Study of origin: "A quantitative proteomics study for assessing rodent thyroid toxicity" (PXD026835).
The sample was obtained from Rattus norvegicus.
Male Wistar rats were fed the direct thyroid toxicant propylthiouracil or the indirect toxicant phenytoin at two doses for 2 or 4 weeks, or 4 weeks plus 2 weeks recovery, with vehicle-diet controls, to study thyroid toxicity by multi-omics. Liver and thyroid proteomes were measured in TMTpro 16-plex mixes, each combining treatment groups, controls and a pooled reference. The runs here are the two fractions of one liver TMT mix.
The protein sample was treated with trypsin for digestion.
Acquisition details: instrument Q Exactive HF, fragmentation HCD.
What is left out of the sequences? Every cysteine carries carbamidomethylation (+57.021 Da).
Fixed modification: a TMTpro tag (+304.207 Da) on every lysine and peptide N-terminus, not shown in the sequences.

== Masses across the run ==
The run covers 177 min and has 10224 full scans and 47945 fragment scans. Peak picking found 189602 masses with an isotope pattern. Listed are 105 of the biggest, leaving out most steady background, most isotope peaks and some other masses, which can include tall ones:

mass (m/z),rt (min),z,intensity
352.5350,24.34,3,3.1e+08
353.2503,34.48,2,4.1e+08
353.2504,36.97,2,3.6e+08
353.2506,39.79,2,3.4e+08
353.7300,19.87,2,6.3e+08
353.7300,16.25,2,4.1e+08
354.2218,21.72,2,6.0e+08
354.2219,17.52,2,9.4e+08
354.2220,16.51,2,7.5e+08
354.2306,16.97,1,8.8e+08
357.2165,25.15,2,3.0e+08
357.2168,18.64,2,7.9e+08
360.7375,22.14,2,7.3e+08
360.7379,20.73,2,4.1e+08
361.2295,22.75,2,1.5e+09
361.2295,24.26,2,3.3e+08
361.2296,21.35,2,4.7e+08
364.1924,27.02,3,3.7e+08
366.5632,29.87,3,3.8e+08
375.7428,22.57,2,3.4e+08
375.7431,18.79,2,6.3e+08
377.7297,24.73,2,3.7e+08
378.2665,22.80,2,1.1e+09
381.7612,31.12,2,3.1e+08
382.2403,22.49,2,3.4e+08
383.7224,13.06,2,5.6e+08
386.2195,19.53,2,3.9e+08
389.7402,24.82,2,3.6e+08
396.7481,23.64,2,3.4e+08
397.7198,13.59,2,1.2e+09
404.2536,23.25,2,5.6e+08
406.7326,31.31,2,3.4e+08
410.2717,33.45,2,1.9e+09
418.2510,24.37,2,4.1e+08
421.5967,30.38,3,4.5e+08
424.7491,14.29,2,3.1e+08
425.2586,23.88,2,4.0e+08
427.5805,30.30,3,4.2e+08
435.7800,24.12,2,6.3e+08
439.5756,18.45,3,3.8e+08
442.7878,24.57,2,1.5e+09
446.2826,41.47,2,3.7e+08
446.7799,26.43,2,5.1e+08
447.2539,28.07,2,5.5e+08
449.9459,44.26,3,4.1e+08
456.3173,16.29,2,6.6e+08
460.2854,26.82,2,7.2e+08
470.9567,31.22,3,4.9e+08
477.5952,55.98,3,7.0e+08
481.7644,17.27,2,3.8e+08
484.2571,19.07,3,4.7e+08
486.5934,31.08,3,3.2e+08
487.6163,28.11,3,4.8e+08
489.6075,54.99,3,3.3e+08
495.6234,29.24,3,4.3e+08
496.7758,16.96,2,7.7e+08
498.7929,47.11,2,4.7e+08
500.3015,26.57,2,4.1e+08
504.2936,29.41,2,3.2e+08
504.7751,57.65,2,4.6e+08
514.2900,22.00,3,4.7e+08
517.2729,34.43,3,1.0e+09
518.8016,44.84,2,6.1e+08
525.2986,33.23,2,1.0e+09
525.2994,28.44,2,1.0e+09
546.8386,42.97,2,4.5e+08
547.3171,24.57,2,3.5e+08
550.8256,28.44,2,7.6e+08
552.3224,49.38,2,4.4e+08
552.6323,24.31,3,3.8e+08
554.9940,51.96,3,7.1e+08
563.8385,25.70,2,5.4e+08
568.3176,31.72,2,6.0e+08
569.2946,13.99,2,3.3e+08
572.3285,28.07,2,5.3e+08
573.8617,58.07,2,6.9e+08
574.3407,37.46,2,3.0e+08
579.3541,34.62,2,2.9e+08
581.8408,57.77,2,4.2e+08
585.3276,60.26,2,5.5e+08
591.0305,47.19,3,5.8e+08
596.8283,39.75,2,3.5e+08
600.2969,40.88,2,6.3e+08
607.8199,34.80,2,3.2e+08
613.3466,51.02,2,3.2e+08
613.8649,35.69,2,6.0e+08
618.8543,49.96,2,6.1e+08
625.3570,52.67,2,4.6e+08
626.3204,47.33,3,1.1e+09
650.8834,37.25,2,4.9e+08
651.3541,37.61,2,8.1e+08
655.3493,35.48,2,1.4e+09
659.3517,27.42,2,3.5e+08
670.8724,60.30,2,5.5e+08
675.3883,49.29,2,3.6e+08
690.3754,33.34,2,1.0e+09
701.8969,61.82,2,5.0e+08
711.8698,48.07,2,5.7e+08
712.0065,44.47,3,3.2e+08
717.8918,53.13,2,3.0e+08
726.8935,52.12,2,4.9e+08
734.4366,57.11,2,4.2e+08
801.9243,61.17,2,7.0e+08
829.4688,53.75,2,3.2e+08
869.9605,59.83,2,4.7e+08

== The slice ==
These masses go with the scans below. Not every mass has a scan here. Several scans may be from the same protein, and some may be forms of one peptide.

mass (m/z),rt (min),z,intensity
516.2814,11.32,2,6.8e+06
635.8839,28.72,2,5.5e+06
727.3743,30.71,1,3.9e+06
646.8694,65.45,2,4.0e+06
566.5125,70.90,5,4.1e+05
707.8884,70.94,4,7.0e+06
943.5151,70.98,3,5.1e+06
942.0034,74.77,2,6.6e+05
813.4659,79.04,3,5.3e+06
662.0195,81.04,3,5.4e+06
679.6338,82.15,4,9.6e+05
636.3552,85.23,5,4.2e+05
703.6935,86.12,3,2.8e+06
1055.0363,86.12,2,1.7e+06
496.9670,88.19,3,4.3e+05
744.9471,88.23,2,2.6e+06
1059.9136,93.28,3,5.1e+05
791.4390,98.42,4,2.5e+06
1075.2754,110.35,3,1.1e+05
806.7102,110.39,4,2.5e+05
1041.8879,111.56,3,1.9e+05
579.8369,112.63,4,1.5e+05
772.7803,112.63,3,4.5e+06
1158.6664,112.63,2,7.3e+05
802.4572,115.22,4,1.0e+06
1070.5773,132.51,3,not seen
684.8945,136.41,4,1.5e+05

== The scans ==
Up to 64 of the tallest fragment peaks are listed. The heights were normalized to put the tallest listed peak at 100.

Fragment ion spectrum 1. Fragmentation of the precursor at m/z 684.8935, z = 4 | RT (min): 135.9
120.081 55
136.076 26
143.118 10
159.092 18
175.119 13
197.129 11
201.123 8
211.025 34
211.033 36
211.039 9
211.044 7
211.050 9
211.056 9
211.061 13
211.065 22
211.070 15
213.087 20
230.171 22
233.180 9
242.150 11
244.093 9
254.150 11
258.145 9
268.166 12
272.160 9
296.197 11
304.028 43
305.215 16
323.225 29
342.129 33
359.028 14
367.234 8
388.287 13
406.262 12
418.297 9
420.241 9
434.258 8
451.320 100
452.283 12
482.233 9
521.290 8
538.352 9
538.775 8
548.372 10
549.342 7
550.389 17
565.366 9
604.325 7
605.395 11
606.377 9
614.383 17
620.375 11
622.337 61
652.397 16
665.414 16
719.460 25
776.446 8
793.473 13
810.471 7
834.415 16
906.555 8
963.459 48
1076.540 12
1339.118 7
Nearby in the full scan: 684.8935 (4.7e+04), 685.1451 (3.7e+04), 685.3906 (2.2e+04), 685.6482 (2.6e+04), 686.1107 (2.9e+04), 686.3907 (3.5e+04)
Matches:
1) DTTPDELLSAVLTAVLQDVK [high]
From: 3-ketoacyl-CoA thiolase A, peroxisomal (Acaa1a, P21775) (or a close relative)
Fragment annotation:
254.150  int(LSA-H2O)
258.145  int(SAV)
272.160  int(LSA)
305.215  tag ion
342.129  int(PDE)
420.241  b_1
451.320  y_1
521.290  b_2
550.389  y_2
604.325  b_3-H2O
622.337  b_3
665.414  y_3
776.446  y_4-NH3
793.473  y_4
834.415  b_5
906.555  y_5
963.459  b_6
1076.540  b_7

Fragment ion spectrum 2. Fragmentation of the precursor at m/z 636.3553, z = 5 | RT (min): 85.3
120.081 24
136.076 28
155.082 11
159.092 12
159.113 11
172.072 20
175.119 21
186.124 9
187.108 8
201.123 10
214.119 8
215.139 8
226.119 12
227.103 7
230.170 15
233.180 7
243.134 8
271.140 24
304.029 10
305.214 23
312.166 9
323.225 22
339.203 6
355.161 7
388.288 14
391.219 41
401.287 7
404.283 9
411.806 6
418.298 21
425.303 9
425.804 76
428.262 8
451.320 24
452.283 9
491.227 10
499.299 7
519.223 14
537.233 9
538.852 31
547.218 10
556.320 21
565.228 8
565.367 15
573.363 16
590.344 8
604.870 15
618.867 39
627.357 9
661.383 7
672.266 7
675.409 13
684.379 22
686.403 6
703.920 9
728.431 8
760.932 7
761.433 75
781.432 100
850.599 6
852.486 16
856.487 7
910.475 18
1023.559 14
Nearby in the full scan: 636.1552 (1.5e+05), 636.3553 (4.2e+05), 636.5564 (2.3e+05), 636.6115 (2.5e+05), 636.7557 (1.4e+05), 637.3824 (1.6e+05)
Matches:
1) LKPECLGDISVGNVLEPGAGAVM[Oxidation]AR [fairly high]
From: 3-ketoacyl-CoA thiolase A, peroxisomal (Acaa1a, P21775)
Fragment annotation:
175.119  y_1
226.119  int(PGA)
271.140  int(VGN)
305.214  tag ion
355.161  int(EPGA)
418.298  b_1
425.804  b_2++
428.262  y_4-CH4SO
499.299  y_5-CH4SO
538.852  b_4++
556.320  y_6-CH4SO
618.867  b_5++
627.357  y_7-CH4SO
672.266  int(PECLGD)
675.409  b_6++
684.379  y_8-CH4SO
703.920  b_7++
761.433  b_8++
781.432  y_9-CH4SO
850.599  b_2
852.486  b_10-H2O++
910.475  y_10-CH4SO
1023.559  y_11-CH4SO

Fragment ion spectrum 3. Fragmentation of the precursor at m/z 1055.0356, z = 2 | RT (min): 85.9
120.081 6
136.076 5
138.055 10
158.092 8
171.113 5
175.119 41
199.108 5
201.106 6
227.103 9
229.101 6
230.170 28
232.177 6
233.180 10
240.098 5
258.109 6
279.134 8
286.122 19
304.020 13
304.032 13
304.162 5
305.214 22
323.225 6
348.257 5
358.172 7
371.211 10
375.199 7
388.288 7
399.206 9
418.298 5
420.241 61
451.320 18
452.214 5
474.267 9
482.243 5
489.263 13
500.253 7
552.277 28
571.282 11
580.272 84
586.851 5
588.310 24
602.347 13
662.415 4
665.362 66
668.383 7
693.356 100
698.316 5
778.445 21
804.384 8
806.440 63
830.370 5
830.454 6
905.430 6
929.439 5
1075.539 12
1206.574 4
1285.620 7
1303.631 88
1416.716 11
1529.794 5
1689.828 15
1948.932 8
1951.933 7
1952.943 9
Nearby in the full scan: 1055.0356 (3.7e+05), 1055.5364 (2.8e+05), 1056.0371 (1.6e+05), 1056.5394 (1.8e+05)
Matches:
1) DCLIPMGITSENVAER [high]
From: 3-ketoacyl-CoA thiolase A, peroxisomal (Acaa1a, P21775) (or a close relative)
Fragment annotation:
158.092  y_1-NH3
171.113  int(GI)
175.119  y_1
201.106  int(PM-CO)
229.101  int(PM)
286.122  int(PMG)
304.162  y_2
305.214  tag ion
358.172  y_3-NH3
375.199  y_3
399.206  int(IPMG)
420.241  b_1
474.267  y_4
500.253  int(PMGIT)
552.277  a_2
571.282  y_5-NH3
580.272  b_2
588.310  y_5
665.362  a_3
693.356  b_3
778.445  a_4
804.384  y_7
806.440  b_4
905.430  y_8
1075.539  y_10
1206.574  y_11
1285.620  y_12-H2O
1303.631  y_12
1416.716  y_13
1529.794  y_14
1689.828  y_15

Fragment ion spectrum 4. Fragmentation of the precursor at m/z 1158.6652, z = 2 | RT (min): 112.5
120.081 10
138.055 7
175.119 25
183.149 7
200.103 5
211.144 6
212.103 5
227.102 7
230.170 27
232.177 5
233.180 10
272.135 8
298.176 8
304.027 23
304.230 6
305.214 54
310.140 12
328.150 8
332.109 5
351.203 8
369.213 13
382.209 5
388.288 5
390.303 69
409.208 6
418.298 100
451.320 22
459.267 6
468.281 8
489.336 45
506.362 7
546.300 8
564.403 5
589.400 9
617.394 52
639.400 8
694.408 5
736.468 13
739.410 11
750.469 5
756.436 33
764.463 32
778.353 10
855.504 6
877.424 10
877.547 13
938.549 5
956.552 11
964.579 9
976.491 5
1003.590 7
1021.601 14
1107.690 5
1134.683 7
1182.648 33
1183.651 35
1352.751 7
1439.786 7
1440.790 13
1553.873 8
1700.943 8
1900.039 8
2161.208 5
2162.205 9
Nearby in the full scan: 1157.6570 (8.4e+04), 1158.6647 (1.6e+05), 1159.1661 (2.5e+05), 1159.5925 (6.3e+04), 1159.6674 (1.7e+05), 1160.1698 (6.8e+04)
Matches:
1) IAQFLSGIPETVPLSAVNR [high]
From: 3-ketoacyl-CoA thiolase A, peroxisomal (Acaa1a, P21775) (or a close relative)
Fragment annotation:
120.081  Imm-F
175.119  y_1
183.149  int(IP-CO)
200.103  int(AQ)
211.144  int(IP)
227.102  int(PE)
272.135  y_2-NH3
298.176  int(TVP)
305.214  tag ion
310.140  int(PET-H2O)
328.150  int(PET)
369.213  int(PLSA)
390.303  a_1
418.298  b_1
459.267  y_4
468.281  int(PLSAV)
489.336  b_2
546.300  y_5
589.400  a_3
617.394  b_3
736.468  a_4
739.410  y_7-NH3
756.436  y_7
764.463  b_4
855.504  y_8
877.547  b_5
938.549  y_9-H2O
956.552  y_9
964.579  b_6
1003.590  b_7-H2O
1021.601  b_7
1134.683  b_8
1182.648  y_11
1183.651  y_11 isotope
1352.751  y_13
1439.786  y_14

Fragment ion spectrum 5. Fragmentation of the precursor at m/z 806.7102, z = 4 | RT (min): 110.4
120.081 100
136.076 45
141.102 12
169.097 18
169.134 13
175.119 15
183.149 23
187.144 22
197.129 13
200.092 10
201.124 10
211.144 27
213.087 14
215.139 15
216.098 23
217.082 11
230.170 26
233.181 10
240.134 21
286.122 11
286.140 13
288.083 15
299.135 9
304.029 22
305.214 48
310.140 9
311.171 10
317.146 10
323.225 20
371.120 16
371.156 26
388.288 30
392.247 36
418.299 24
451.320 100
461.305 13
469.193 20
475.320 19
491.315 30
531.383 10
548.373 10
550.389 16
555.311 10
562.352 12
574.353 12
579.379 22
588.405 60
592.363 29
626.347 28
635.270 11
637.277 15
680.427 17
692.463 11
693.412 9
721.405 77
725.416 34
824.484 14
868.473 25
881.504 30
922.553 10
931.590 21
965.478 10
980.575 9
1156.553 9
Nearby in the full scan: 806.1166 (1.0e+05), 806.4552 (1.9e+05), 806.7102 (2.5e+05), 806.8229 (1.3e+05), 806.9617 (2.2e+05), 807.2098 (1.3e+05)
Matches:
1) SYAVVGVPPDIM[Oxidation]GIGPAYAIPAALQK via the M+1 peak [fairly high]
From: 3-ketoacyl-CoA thiolase A, peroxisomal (Acaa1a, P21775) (or a close relative)
Fragment annotation:
136.076  Imm-Y
240.134  int(PAA)
305.214  tag ion
310.140  int(PPD)
392.247  b_1
451.320  y_1
555.311  b_2
562.352  y_2-NH3
579.379  y_2
626.347  b_3
692.463  y_3
725.416  b_4
824.484  b_5
881.504  b_6
931.590  y_6
980.575  b_7

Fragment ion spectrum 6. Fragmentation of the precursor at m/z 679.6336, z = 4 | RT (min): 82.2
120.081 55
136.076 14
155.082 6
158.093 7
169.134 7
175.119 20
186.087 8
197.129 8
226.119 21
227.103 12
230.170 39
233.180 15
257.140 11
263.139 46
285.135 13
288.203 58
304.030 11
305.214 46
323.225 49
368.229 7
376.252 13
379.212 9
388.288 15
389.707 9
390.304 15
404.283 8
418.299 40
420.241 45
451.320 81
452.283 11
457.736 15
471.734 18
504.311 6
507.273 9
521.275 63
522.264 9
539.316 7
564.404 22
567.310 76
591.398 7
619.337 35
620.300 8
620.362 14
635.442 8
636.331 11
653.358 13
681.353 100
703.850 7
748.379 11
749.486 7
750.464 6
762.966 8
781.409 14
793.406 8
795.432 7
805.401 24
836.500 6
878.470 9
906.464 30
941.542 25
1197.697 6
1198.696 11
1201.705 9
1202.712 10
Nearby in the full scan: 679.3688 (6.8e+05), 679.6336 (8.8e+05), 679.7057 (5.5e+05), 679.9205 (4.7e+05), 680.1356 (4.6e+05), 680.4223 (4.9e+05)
Matches:
1) DFNPQHFLDDKGQLK via the M+1 peak [high]
From: Cytochrome P450 2A2 (Cyp2a2, P15149)
Fragment annotation:
120.081  Imm-F
305.214  tag ion
420.241  b_1
451.320  y_1
522.264  b_6++
539.316  a_2
564.404  y_2
567.310  b_2
591.398  y_5++
653.358  a_3
681.353  b_3
749.486  y_4
762.966  y_8++
836.500  y_9++
878.470  a_5
906.464  b_5

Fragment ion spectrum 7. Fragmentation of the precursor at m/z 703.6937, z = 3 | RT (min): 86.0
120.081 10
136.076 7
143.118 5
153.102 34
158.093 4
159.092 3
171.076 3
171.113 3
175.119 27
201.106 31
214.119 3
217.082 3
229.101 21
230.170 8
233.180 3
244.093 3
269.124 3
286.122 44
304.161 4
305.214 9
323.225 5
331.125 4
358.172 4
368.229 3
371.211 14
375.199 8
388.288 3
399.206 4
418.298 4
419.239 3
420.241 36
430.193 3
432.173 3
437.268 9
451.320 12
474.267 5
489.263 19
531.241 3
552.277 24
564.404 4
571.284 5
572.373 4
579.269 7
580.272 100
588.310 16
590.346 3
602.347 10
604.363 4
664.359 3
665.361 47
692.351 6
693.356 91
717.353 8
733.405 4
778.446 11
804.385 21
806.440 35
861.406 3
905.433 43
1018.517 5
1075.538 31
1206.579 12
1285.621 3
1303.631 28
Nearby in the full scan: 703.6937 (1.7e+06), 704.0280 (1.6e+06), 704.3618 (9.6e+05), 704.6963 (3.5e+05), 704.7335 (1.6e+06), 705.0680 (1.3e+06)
Same neutral mass as scan 3, in a different charge state and at about the same time. Shared peaks include scan 3's y_3, y_4, y_5, y_7, y_8, y_10, y_11 and y_12.
Matches:
1) DCLIPMGITSENVAER [high]
From: 3-ketoacyl-CoA thiolase A, peroxisomal (Acaa1a, P21775) (or a close relative)
Fragment annotation:
143.118  int(GI-CO)
158.093  y_1-NH3
171.113  int(GI)
175.119  y_1
201.106  int(PM-CO)
214.119  int(NV)
217.082  int(SE)
229.101  int(PM)
244.093  int(EN)
286.122  int(PMG)
304.161  y_2
305.214  tag ion
331.125  int(SEN)
358.172  y_3-NH3
375.199  y_3
399.206  int(IPMG)
420.241  b_1
430.193  int(SENV)
432.173  int(TSEN)
474.267  y_4
552.277  a_2
571.284  y_5-NH3
580.272  b_2
588.310  y_5
665.361  a_3
693.356  b_3
717.353  y_6
778.446  a_4
804.385  y_7
806.440  b_4
905.433  y_8
1018.517  y_9
1075.538  y_10
1206.579  y_11
1285.621  y_12-H2O
1303.631  y_12

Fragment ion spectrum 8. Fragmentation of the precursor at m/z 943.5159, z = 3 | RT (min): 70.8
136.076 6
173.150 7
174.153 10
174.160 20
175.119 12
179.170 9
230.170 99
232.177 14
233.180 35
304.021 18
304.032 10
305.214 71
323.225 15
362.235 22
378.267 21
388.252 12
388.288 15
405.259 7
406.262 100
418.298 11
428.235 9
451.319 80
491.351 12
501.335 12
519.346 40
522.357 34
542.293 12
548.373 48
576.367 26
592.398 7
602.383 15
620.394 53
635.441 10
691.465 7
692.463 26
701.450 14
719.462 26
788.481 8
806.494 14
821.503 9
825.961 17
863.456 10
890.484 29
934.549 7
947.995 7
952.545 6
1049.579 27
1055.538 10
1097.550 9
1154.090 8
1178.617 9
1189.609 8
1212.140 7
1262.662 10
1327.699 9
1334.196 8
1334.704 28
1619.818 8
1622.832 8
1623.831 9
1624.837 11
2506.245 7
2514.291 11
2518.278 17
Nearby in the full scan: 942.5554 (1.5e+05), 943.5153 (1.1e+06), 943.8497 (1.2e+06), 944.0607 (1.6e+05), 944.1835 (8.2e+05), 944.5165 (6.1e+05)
Matches:
1) TITVSQDEGVRPSTTMEGLAK [high]
From: 3-ketoacyl-CoA thiolase A, peroxisomal (Acaa1a, P21775) (or a close relative)
Fragment annotation:
305.214  tag ion
378.267  a_1
406.262  b_1
451.319  y_1
491.351  a_2
501.335  b_2-H2O
519.346  b_2
522.357  y_2
592.398  a_3
602.383  b_3-H2O
620.394  b_3
635.441  y_3
691.465  a_4
692.463  y_4
701.450  b_4-H2O
719.462  b_4
788.481  b_5-H2O
806.494  b_5
821.503  y_5
825.961  y_13++
890.484  y_14++
934.549  b_6
947.995  y_15++
952.545  y_6
1049.579  b_7
1055.538  y_17++
1097.550  b_18++
1154.090  b_19++
1178.617  b_8
1189.609  b_20++
1212.140  y_20++
1334.704  b_10

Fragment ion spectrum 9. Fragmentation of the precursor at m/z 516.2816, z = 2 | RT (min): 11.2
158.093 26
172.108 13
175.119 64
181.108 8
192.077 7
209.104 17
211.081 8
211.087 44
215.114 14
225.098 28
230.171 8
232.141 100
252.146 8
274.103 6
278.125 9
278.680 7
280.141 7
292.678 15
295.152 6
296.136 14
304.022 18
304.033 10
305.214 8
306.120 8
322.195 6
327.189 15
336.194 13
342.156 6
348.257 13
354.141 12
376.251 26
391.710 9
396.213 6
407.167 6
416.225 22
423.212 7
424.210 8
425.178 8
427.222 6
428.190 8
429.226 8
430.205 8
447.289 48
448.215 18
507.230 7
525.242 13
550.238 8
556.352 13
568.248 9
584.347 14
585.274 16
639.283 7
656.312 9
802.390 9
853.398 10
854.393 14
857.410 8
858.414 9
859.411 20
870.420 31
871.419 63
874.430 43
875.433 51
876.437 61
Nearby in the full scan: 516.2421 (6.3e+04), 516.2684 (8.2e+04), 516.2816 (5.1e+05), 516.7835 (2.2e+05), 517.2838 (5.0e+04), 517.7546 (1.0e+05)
Matches:
1) AAHSEGR [high]
From: T-complex protein 1 subunit beta (Cct2, Q5XIM9)
Fragment annotation:
158.093  y_1-NH3
175.119  y_1
215.114  y_2-NH3
232.141  y_2
274.103  int(SEG)
278.125  int(AHS-H2O)
296.136  int(AHS)
305.214  tag ion
327.189  b_4-H2O++
336.194  b_4++
348.257  a_1
354.141  int(HSE)
376.251  b_1
391.710  b_5-H2O++
425.178  int(AHSE)
429.226  b_6++
430.205  y_4-H2O
447.289  b_2
448.215  y_4
556.352  a_3
568.248  y_5-NH3
584.347  b_3
585.274  y_5
639.283  y_6-NH3
656.312  y_6

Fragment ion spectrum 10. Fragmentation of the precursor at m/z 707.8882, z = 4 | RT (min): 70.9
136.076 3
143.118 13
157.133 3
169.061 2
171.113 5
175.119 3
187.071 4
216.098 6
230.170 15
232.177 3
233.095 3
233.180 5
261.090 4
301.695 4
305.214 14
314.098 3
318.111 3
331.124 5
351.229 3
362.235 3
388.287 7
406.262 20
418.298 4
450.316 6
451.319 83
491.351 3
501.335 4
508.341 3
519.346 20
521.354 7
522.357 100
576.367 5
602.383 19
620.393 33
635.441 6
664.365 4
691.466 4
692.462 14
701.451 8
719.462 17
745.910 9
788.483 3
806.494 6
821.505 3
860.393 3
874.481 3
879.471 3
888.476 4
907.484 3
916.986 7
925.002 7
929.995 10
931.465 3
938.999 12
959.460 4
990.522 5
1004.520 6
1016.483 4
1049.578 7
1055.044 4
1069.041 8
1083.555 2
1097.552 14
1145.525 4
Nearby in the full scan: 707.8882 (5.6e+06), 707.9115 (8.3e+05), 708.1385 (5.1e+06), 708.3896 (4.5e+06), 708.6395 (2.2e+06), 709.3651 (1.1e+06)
Same neutral mass as scan 8, in a different charge state and at about the same time. Shared peaks include that scan's b_5, b_7, b_18++, y_1, y_2, y_3, y_4 and y_5.
Matches:
1) TITVSQDEGVRPSTTMEGLAK [high]
From: 3-ketoacyl-CoA thiolase A, peroxisomal (Acaa1a, P21775) (or a close relative)
Fragment annotation:
143.118  int(GL-CO)
169.061  int(EG-H2O)
171.113  int(GL)
187.071  int(EG)
216.098  int(SQ)
233.095  int(TM)
261.090  int(ME)
305.214  tag ion
318.111  int(MEG)
331.124  int(SQD)
406.262  b_1
451.319  y_1
491.351  a_2
501.335  b_2-H2O
519.346  b_2
522.357  y_2
602.383  b_3-H2O
620.393  b_3
635.441  y_3
691.466  a_4
692.462  y_4
701.451  b_4-H2O
719.462  b_4
745.910  b_11++
788.483  b_5-H2O
806.494  b_5
821.505  y_5
879.471  b_14-H2O++
888.476  b_14++
929.995  b_15-H2O++
938.999  b_15++
1004.520  b_16++
1049.578  b_7
1069.041  b_17++
1097.552  b_18++

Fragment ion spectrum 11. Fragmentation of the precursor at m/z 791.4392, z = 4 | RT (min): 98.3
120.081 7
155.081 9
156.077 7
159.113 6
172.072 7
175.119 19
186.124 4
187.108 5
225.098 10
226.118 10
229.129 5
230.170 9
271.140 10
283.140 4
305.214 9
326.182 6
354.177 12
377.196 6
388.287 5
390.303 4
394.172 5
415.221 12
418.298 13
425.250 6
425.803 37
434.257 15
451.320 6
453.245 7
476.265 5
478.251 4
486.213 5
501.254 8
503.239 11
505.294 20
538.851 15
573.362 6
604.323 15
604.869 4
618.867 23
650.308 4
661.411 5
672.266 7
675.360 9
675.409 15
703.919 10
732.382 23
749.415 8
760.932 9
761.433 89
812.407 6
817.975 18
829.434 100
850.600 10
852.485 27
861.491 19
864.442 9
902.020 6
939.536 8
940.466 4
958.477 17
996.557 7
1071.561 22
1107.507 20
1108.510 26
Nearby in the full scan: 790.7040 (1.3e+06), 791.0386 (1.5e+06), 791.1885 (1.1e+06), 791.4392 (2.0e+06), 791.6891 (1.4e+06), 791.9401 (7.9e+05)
Matches:
1) LKPECLGDISVGNVLEPGAGAVMAR via the M+1 peak [high]
From: 3-ketoacyl-CoA thiolase A, peroxisomal (Acaa1a, P21775)
Fragment annotation:
155.081  int(PG)
159.113  int(SV-CO)
172.072  int(GN)
175.119  y_1
187.108  int(SV)
226.118  int(PGA)
229.129  y_2-NH3
271.140  int(VGN)
283.140  int(PGAG)
305.214  tag ion
354.177  int(PGAGA)
377.196  y_3
390.303  a_1
415.221  y_9++
418.298  b_1
425.803  b_2++
453.245  int(PGAGAV)
476.265  y_4
538.851  b_4++
604.323  y_6
618.867  b_5++
672.266  int(PECLGD)
675.360  y_7
675.409  b_6++
703.919  b_7++
732.382  y_8
761.433  b_8++
812.407  y_9-NH3
817.975  b_9++
829.434  y_9
850.600  b_2
852.485  b_10-H2O++
861.491  b_10++
902.020  b_11-H2O++
939.536  b_12++
940.466  y_10-H2O
958.477  y_10
996.557  b_13++
1071.561  y_11

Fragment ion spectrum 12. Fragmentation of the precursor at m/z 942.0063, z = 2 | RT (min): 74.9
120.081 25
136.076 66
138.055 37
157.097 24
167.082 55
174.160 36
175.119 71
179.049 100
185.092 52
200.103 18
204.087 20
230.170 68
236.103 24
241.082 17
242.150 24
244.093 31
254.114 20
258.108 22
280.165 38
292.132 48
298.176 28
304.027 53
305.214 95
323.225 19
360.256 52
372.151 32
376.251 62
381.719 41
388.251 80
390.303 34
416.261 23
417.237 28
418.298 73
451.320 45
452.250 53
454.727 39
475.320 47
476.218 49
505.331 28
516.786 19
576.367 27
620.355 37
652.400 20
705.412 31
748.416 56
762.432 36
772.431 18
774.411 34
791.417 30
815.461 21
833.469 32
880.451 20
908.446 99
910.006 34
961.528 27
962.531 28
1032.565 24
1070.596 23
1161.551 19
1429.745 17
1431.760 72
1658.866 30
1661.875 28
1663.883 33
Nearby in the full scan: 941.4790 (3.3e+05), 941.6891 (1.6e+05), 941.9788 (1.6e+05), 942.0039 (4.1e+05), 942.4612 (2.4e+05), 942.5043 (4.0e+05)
Matches:
1) M[Oxidation]PYTQAVINEIQR [fairly high]
From: Cytochrome P450 2A2 (Cyp2a2, P15149) (or a close relative)
Fragment annotation:
136.076  Imm-Y
175.119  y_1
305.214  tag ion
416.261  y_3
452.250  b_1
772.431  y_6
910.006  p-CH4SO++
1070.596  y_9
1431.760  y_12

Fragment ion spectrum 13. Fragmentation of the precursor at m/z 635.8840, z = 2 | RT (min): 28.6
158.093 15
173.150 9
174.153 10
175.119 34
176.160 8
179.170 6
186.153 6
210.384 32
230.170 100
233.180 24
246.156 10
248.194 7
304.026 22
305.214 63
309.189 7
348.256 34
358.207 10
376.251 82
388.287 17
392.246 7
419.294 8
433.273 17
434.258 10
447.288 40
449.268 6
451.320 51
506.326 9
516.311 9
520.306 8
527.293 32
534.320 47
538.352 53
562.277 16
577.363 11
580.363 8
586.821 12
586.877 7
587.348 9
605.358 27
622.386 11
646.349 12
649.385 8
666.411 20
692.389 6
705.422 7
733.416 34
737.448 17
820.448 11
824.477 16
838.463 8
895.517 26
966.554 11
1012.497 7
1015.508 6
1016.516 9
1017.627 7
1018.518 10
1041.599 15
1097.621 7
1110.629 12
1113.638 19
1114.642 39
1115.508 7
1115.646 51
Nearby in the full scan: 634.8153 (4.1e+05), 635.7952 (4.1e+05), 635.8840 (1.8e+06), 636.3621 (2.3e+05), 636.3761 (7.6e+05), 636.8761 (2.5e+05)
Matches:
1) AASAQSK [high]
From: 3-ketoacyl-CoA thiolase A, peroxisomal (Acaa1a, P21775) (or a close relative)
Fragment annotation:
305.214  tag ion
348.256  a_1
376.251  b_1
419.294  a_2
447.288  b_2
451.320  y_1
506.326  a_3
516.311  b_3-H2O
534.320  b_3
538.352  y_2
577.363  a_4
587.348  b_4-H2O
605.358  b_4
649.385  y_3-NH3
666.411  y_3
705.422  a_5
733.416  b_5
737.448  y_4
820.448  b_6
824.477  y_5
895.517  y_6

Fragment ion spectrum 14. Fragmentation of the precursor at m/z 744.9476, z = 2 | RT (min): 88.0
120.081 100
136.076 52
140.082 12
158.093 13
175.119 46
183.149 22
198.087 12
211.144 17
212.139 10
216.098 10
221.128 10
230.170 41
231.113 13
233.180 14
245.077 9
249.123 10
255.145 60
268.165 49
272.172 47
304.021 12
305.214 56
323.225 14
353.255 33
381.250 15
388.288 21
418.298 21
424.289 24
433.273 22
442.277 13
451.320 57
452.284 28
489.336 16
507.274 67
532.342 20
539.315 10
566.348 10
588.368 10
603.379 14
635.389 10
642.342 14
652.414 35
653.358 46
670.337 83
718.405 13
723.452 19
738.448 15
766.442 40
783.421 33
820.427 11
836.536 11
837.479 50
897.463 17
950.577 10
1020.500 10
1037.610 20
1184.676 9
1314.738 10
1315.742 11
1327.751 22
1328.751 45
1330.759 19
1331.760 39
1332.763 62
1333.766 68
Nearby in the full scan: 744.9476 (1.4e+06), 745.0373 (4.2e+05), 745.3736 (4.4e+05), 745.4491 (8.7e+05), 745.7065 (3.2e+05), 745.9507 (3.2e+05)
Matches:
1) FSNLAPLGIPR [high]
From: Cytochrome P450 2A2 (Cyp2a2, P15149) (or a close relative)
Fragment annotation:
120.081  Imm-F
158.093  y_1-NH3
175.119  y_1
255.145  y_2-NH3
268.165  int(PLG)
272.172  y_2
305.214  tag ion
381.250  int(PLGI)
424.289  a_1
442.277  y_4
452.284  b_1
539.315  b_2
635.389  y_6-NH3
652.414  y_6
653.358  b_3
723.452  y_7
738.448  a_4
766.442  b_4
836.536  y_8
837.479  b_5
950.577  y_9
1037.610  y_10

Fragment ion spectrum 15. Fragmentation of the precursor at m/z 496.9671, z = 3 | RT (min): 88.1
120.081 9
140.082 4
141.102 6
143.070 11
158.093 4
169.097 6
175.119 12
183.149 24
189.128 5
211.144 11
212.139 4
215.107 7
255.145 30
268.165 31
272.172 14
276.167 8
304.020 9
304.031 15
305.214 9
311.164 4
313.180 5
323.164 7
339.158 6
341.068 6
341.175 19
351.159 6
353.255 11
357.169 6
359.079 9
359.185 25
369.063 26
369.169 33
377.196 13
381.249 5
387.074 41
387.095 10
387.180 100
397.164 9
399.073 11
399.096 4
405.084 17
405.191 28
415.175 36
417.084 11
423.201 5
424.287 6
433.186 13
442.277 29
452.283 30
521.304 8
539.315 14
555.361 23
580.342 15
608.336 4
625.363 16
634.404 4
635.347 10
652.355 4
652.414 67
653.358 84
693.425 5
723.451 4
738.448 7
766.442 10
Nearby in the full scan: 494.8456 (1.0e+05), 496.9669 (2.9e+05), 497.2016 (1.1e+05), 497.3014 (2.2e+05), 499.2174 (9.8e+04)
Same neutral mass as scan 14, at another charge and at about the same time. Shared peaks include that scan's b_2, b_3, b_4, y_1, y_2, y_4, y_6 and y_7.
Matches:
1) FSNLAPLGIPR [high]
From: Cytochrome P450 2A2 (Cyp2a2, P15149) (or a close relative)
Fragment annotation:
120.081  Imm-F
158.093  y_1-NH3
175.119  y_1
255.145  y_2-NH3
268.165  int(PLG)
272.172  y_2
305.214  tag ion
381.249  int(PLGI)
424.287  a_1
442.277  y_4
452.283  b_1
521.304  b_2-H2O
539.315  b_2
555.361  y_5
625.363  a_3
635.347  b_3-H2O
652.414  y_6
653.358  b_3
723.451  y_7
738.448  a_4
766.442  b_4

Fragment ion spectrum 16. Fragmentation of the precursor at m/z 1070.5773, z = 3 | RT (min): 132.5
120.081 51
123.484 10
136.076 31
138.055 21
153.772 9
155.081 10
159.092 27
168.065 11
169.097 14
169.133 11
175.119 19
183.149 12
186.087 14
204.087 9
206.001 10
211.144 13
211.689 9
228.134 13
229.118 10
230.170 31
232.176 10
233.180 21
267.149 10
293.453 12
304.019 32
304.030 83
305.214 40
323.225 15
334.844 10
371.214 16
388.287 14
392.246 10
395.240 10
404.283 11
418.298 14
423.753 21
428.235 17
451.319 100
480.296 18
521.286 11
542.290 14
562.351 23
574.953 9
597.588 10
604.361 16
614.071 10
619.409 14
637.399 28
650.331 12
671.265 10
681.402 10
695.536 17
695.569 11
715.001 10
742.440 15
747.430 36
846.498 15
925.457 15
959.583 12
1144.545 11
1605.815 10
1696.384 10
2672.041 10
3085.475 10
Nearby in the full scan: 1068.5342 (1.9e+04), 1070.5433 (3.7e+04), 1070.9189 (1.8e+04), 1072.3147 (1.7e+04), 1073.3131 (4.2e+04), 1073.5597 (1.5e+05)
Matches: unassigned

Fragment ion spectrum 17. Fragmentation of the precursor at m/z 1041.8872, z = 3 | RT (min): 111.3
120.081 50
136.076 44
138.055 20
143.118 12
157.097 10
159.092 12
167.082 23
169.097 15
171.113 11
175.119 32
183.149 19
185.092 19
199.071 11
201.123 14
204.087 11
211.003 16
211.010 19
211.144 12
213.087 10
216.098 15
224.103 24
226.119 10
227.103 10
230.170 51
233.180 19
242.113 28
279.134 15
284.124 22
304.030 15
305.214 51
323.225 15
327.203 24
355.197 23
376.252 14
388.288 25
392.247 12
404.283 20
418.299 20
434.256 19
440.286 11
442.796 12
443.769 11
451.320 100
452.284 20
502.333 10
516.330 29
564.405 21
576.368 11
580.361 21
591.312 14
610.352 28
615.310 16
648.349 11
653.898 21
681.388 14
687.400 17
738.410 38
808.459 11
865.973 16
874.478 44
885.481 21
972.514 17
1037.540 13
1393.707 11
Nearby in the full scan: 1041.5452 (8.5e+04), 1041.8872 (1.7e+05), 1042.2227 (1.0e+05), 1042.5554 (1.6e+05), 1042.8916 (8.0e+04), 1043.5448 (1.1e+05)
Matches:
1) FKFPMNLEDINEYPSPIGFTR [fairly high]
From: Cytochrome P450 2A2 (Cyp2a2, P15149)
Fragment annotation:
120.081  Imm-F
136.076  Imm-Y
175.119  y_1
305.214  tag ion
355.197  int(SPIG)
442.796  b_2++
452.284  b_1
516.330  b_3++
687.400  b_6++
808.459  b_8++
865.973  b_9++
874.478  y_8
1037.540  y_9
1393.707  y_12

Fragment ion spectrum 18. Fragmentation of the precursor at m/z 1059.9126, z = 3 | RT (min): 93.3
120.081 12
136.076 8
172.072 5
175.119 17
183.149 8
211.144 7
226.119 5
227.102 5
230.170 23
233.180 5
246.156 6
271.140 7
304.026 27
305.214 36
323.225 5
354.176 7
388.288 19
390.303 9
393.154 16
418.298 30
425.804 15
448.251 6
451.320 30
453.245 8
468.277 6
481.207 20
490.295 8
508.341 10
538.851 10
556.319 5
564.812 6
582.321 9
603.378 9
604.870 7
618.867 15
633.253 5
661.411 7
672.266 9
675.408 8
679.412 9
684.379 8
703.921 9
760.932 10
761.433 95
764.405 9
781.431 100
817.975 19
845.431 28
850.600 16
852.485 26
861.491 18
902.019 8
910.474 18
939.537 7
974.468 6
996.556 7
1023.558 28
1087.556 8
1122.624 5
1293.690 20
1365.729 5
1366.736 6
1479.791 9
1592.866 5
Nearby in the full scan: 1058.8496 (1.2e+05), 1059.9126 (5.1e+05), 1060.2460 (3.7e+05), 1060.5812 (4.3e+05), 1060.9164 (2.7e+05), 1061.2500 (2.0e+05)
Same neutral mass as scan 2, in a different charge state, but 8 min later. Shared peaks include scan 2's b_2, b_2++, b_4++, b_5++, b_6++, b_7++, b_8++ and y_1.
Matches:
1) LKPECLGDISVGNVLEPGAGAVM[Oxidation]AR [high]
From: 3-ketoacyl-CoA thiolase A, peroxisomal (Acaa1a, P21775)
Fragment annotation:
175.119  y_1
226.119  int(PGA)
246.156  y_2
271.140  int(VGN)
305.214  tag ion
354.176  int(PGAGA)
390.303  a_1
418.298  b_1
425.804  b_2++
453.245  int(PGAGAV)
538.851  b_4++
556.319  y_6-CH4SO
618.867  b_5++
672.266  int(PECLGD)
675.408  b_6++
684.379  y_8-CH4SO
703.921  b_7++
761.433  b_8++
781.431  y_9-CH4SO
817.975  b_9++
845.431  y_9
850.600  b_2
852.485  b_10-H2O++
861.491  b_10++
902.019  b_11-H2O++
910.474  y_10-CH4SO
939.537  b_12++
974.468  y_10
996.556  b_13++
1023.558  y_11-CH4SO
1087.556  y_11
1122.624  y_12-CH4SO
1293.690  y_14-CH4SO
1479.791  y_16-CH4SO
1592.866  y_17-CH4SO

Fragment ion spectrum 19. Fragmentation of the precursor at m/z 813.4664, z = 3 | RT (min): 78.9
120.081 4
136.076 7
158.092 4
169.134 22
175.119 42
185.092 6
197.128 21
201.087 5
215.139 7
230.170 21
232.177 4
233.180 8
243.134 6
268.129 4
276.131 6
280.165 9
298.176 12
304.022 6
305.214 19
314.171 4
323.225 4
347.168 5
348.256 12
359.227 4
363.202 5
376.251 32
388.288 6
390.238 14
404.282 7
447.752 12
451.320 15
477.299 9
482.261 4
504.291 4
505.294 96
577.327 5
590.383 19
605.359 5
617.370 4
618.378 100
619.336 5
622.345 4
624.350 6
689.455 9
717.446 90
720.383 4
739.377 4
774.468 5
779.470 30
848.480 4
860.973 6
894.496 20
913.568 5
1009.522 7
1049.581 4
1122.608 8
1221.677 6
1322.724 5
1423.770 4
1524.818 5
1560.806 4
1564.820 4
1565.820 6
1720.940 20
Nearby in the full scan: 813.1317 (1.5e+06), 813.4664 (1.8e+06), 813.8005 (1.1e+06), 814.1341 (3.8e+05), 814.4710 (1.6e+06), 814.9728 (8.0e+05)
Matches:
1) AEIVPVTTTVLDDKGDR via the M+1 peak [high]
From: 3-ketoacyl-CoA thiolase A, peroxisomal (Acaa1a, P21775) (or a close relative)
Fragment annotation:
158.092  y_1-NH3
169.134  int(VP-CO)
175.119  y_1
197.128  int(VP)
215.139  int(EI-CO)
243.134  int(EI)
280.165  int(PVT-H2O)
298.176  int(PVT)
305.214  tag ion
347.168  y_3
348.256  a_1
376.251  b_1
390.238  y_4++
447.752  y_5++
477.299  a_2
505.294  b_2
590.383  a_3
605.359  int(DKG)
618.378  b_3
689.455  a_4
717.446  b_4
720.383  int(DDKG)
779.470  y_4
860.973  y_13++
894.496  y_5
913.568  b_6
1009.522  y_6
1122.608  y_7
1221.677  y_8
1322.724  y_9
1423.770  y_10
1524.818  y_11
1720.940  y_13

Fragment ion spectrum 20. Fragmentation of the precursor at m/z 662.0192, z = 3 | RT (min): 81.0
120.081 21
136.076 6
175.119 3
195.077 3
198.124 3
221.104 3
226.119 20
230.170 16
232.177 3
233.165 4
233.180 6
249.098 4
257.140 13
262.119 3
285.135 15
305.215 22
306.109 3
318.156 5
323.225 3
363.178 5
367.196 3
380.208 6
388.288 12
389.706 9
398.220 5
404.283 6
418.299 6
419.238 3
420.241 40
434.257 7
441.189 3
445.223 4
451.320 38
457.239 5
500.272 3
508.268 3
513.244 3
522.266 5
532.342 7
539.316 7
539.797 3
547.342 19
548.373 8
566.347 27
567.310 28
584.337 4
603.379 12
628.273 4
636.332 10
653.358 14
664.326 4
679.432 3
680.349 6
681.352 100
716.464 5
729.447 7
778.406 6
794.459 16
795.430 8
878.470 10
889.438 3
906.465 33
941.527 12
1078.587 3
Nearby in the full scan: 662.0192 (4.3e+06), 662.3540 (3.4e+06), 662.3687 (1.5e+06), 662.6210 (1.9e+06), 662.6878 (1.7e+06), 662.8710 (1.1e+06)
Matches:
1) DFNPQHFLDDK [high]
From: Cytochrome P450 2A2 (Cyp2a2, P15149)
Fragment annotation:
120.081  Imm-F
198.124  int(PQ-CO)
226.119  int(PQ)
257.140  int(HF-CO)
262.119  int(FN)
285.135  int(HF)
305.215  tag ion
363.178  int(PQH)
398.220  int(HFL)
420.241  b_1
451.320  y_1
513.244  int(HFLD)
522.266  b_6++
539.316  a_2
539.797  y_6++
566.347  y_2
567.310  b_2
653.358  a_3
664.326  b_3-NH3
681.352  b_3
778.406  b_4
794.459  y_4
878.470  a_5
889.438  b_5-NH3
906.465  b_5
941.527  y_5
1078.587  y_6

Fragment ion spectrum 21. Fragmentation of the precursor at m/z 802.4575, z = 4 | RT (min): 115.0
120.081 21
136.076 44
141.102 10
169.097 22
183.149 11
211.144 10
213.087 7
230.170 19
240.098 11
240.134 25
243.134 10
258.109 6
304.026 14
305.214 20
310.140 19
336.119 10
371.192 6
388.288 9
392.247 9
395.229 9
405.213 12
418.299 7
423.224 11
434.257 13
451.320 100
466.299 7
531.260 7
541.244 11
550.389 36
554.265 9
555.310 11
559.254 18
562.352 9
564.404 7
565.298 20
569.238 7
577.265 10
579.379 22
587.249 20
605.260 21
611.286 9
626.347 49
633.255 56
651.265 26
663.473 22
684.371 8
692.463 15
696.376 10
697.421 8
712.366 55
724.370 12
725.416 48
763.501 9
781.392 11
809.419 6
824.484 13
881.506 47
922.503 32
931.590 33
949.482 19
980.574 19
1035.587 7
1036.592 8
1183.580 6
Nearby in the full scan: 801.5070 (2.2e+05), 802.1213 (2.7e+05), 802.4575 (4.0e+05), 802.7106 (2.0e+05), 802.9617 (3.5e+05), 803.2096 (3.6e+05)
Matches:
1) SYAVVGVPPDIMGIGPAYAIPAALQK [fairly high]
From: 3-ketoacyl-CoA thiolase A, peroxisomal (Acaa1a, P21775) (or a close relative)
Fragment annotation:
136.076  Imm-Y
240.134  int(PAA)
305.214  tag ion
310.140  int(PPD)
392.247  b_1
423.224  int(PPDI)
451.320  y_1
466.299  y_6++
554.265  int(PPDIM)
555.310  b_2
562.352  y_2-NH3
579.379  y_2
611.286  int(PPDIMG)
626.347  b_3
692.463  y_3
697.421  a_4
725.416  b_4
763.501  y_4
824.484  b_5
881.506  b_6
931.590  y_6
980.574  b_7

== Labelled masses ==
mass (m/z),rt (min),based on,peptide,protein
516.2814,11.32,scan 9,AAHSEGR,Cct2
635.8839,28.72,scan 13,AASAQSK,Acaa1a (or a close relative)
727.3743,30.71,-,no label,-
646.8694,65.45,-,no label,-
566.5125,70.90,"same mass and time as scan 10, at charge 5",TITVSQDEGVRPSTTMEGLAK,Acaa1a (or a close relative)
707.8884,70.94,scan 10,TITVSQDEGVRPSTTMEGLAK,Acaa1a (or a close relative)
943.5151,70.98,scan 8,TITVSQDEGVRPSTTMEGLAK,Acaa1a (or a close relative)
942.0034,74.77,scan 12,M[Oxidation]PYTQAVINEIQR,Cyp2a2 (or a close relative)
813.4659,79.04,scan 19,AEIVPVTTTVLDDKGDR via the M+1 peak,Acaa1a (or a close relative)
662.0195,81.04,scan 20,DFNPQHFLDDK,Cyp2a2
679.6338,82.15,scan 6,DFNPQHFLDDKGQLK via the M+1 peak,Cyp2a2
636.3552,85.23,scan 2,LKPECLGDISVGNVLEPGAGAVM[Oxidation]AR,Acaa1a
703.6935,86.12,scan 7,DCLIPMGITSENVAER,Acaa1a (or a close relative)
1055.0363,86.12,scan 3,DCLIPMGITSENVAER,Acaa1a (or a close relative)
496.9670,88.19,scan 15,FSNLAPLGIPR,Cyp2a2 (or a close relative)
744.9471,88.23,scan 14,FSNLAPLGIPR,Cyp2a2 (or a close relative)
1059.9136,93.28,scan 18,LKPECLGDISVGNVLEPGAGAVM[Oxidation]AR,Acaa1a
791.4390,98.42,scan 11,LKPECLGDISVGNVLEPGAGAVMAR via the M+1 peak,Acaa1a
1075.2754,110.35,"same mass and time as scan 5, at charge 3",SYAVVGVPPDIM[Oxidation]GIGPAYAIPAALQK via the M+1 peak,Acaa1a (or a close relative)
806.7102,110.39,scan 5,SYAVVGVPPDIM[Oxidation]GIGPAYAIPAALQK via the M+1 peak,Acaa1a (or a close relative)
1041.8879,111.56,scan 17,FKFPMNLEDINEYPSPIGFTR,Cyp2a2
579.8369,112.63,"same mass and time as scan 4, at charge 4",IAQFLSGIPETVPLSAVNR,Acaa1a (or a close relative)
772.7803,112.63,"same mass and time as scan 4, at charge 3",IAQFLSGIPETVPLSAVNR,Acaa1a (or a close relative)
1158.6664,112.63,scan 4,IAQFLSGIPETVPLSAVNR,Acaa1a (or a close relative)
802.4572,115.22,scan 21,SYAVVGVPPDIMGIGPAYAIPAALQK,Acaa1a (or a close relative)
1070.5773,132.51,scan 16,no label,-
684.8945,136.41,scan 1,DTTPDELLSAVLTAVLQDVK,Acaa1a (or a close relative)

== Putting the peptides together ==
- Scans 1, 2, 3, 4, 5, 7, 8, 10, 11, 13, 18, 19 and 21: 8 peptides of 3-ketoacyl-CoA thiolase A, peroxisomal (Acaa1a, P21775). These scans cover residues 68-131, 186-201, 220-226, 231-247, 249-269 and 316-341 of its 434 residues. 7 of the peptides could also come from a close relative.
- Scans 6, 12, 14, 15, 17 and 20: 5 peptides of Cytochrome P450 2A2 (Cyp2a2, P15149). These scans cover residues 347-370, 408-422 and 460-480 of its 492 residues. 2 of the peptides could also come from a close relative.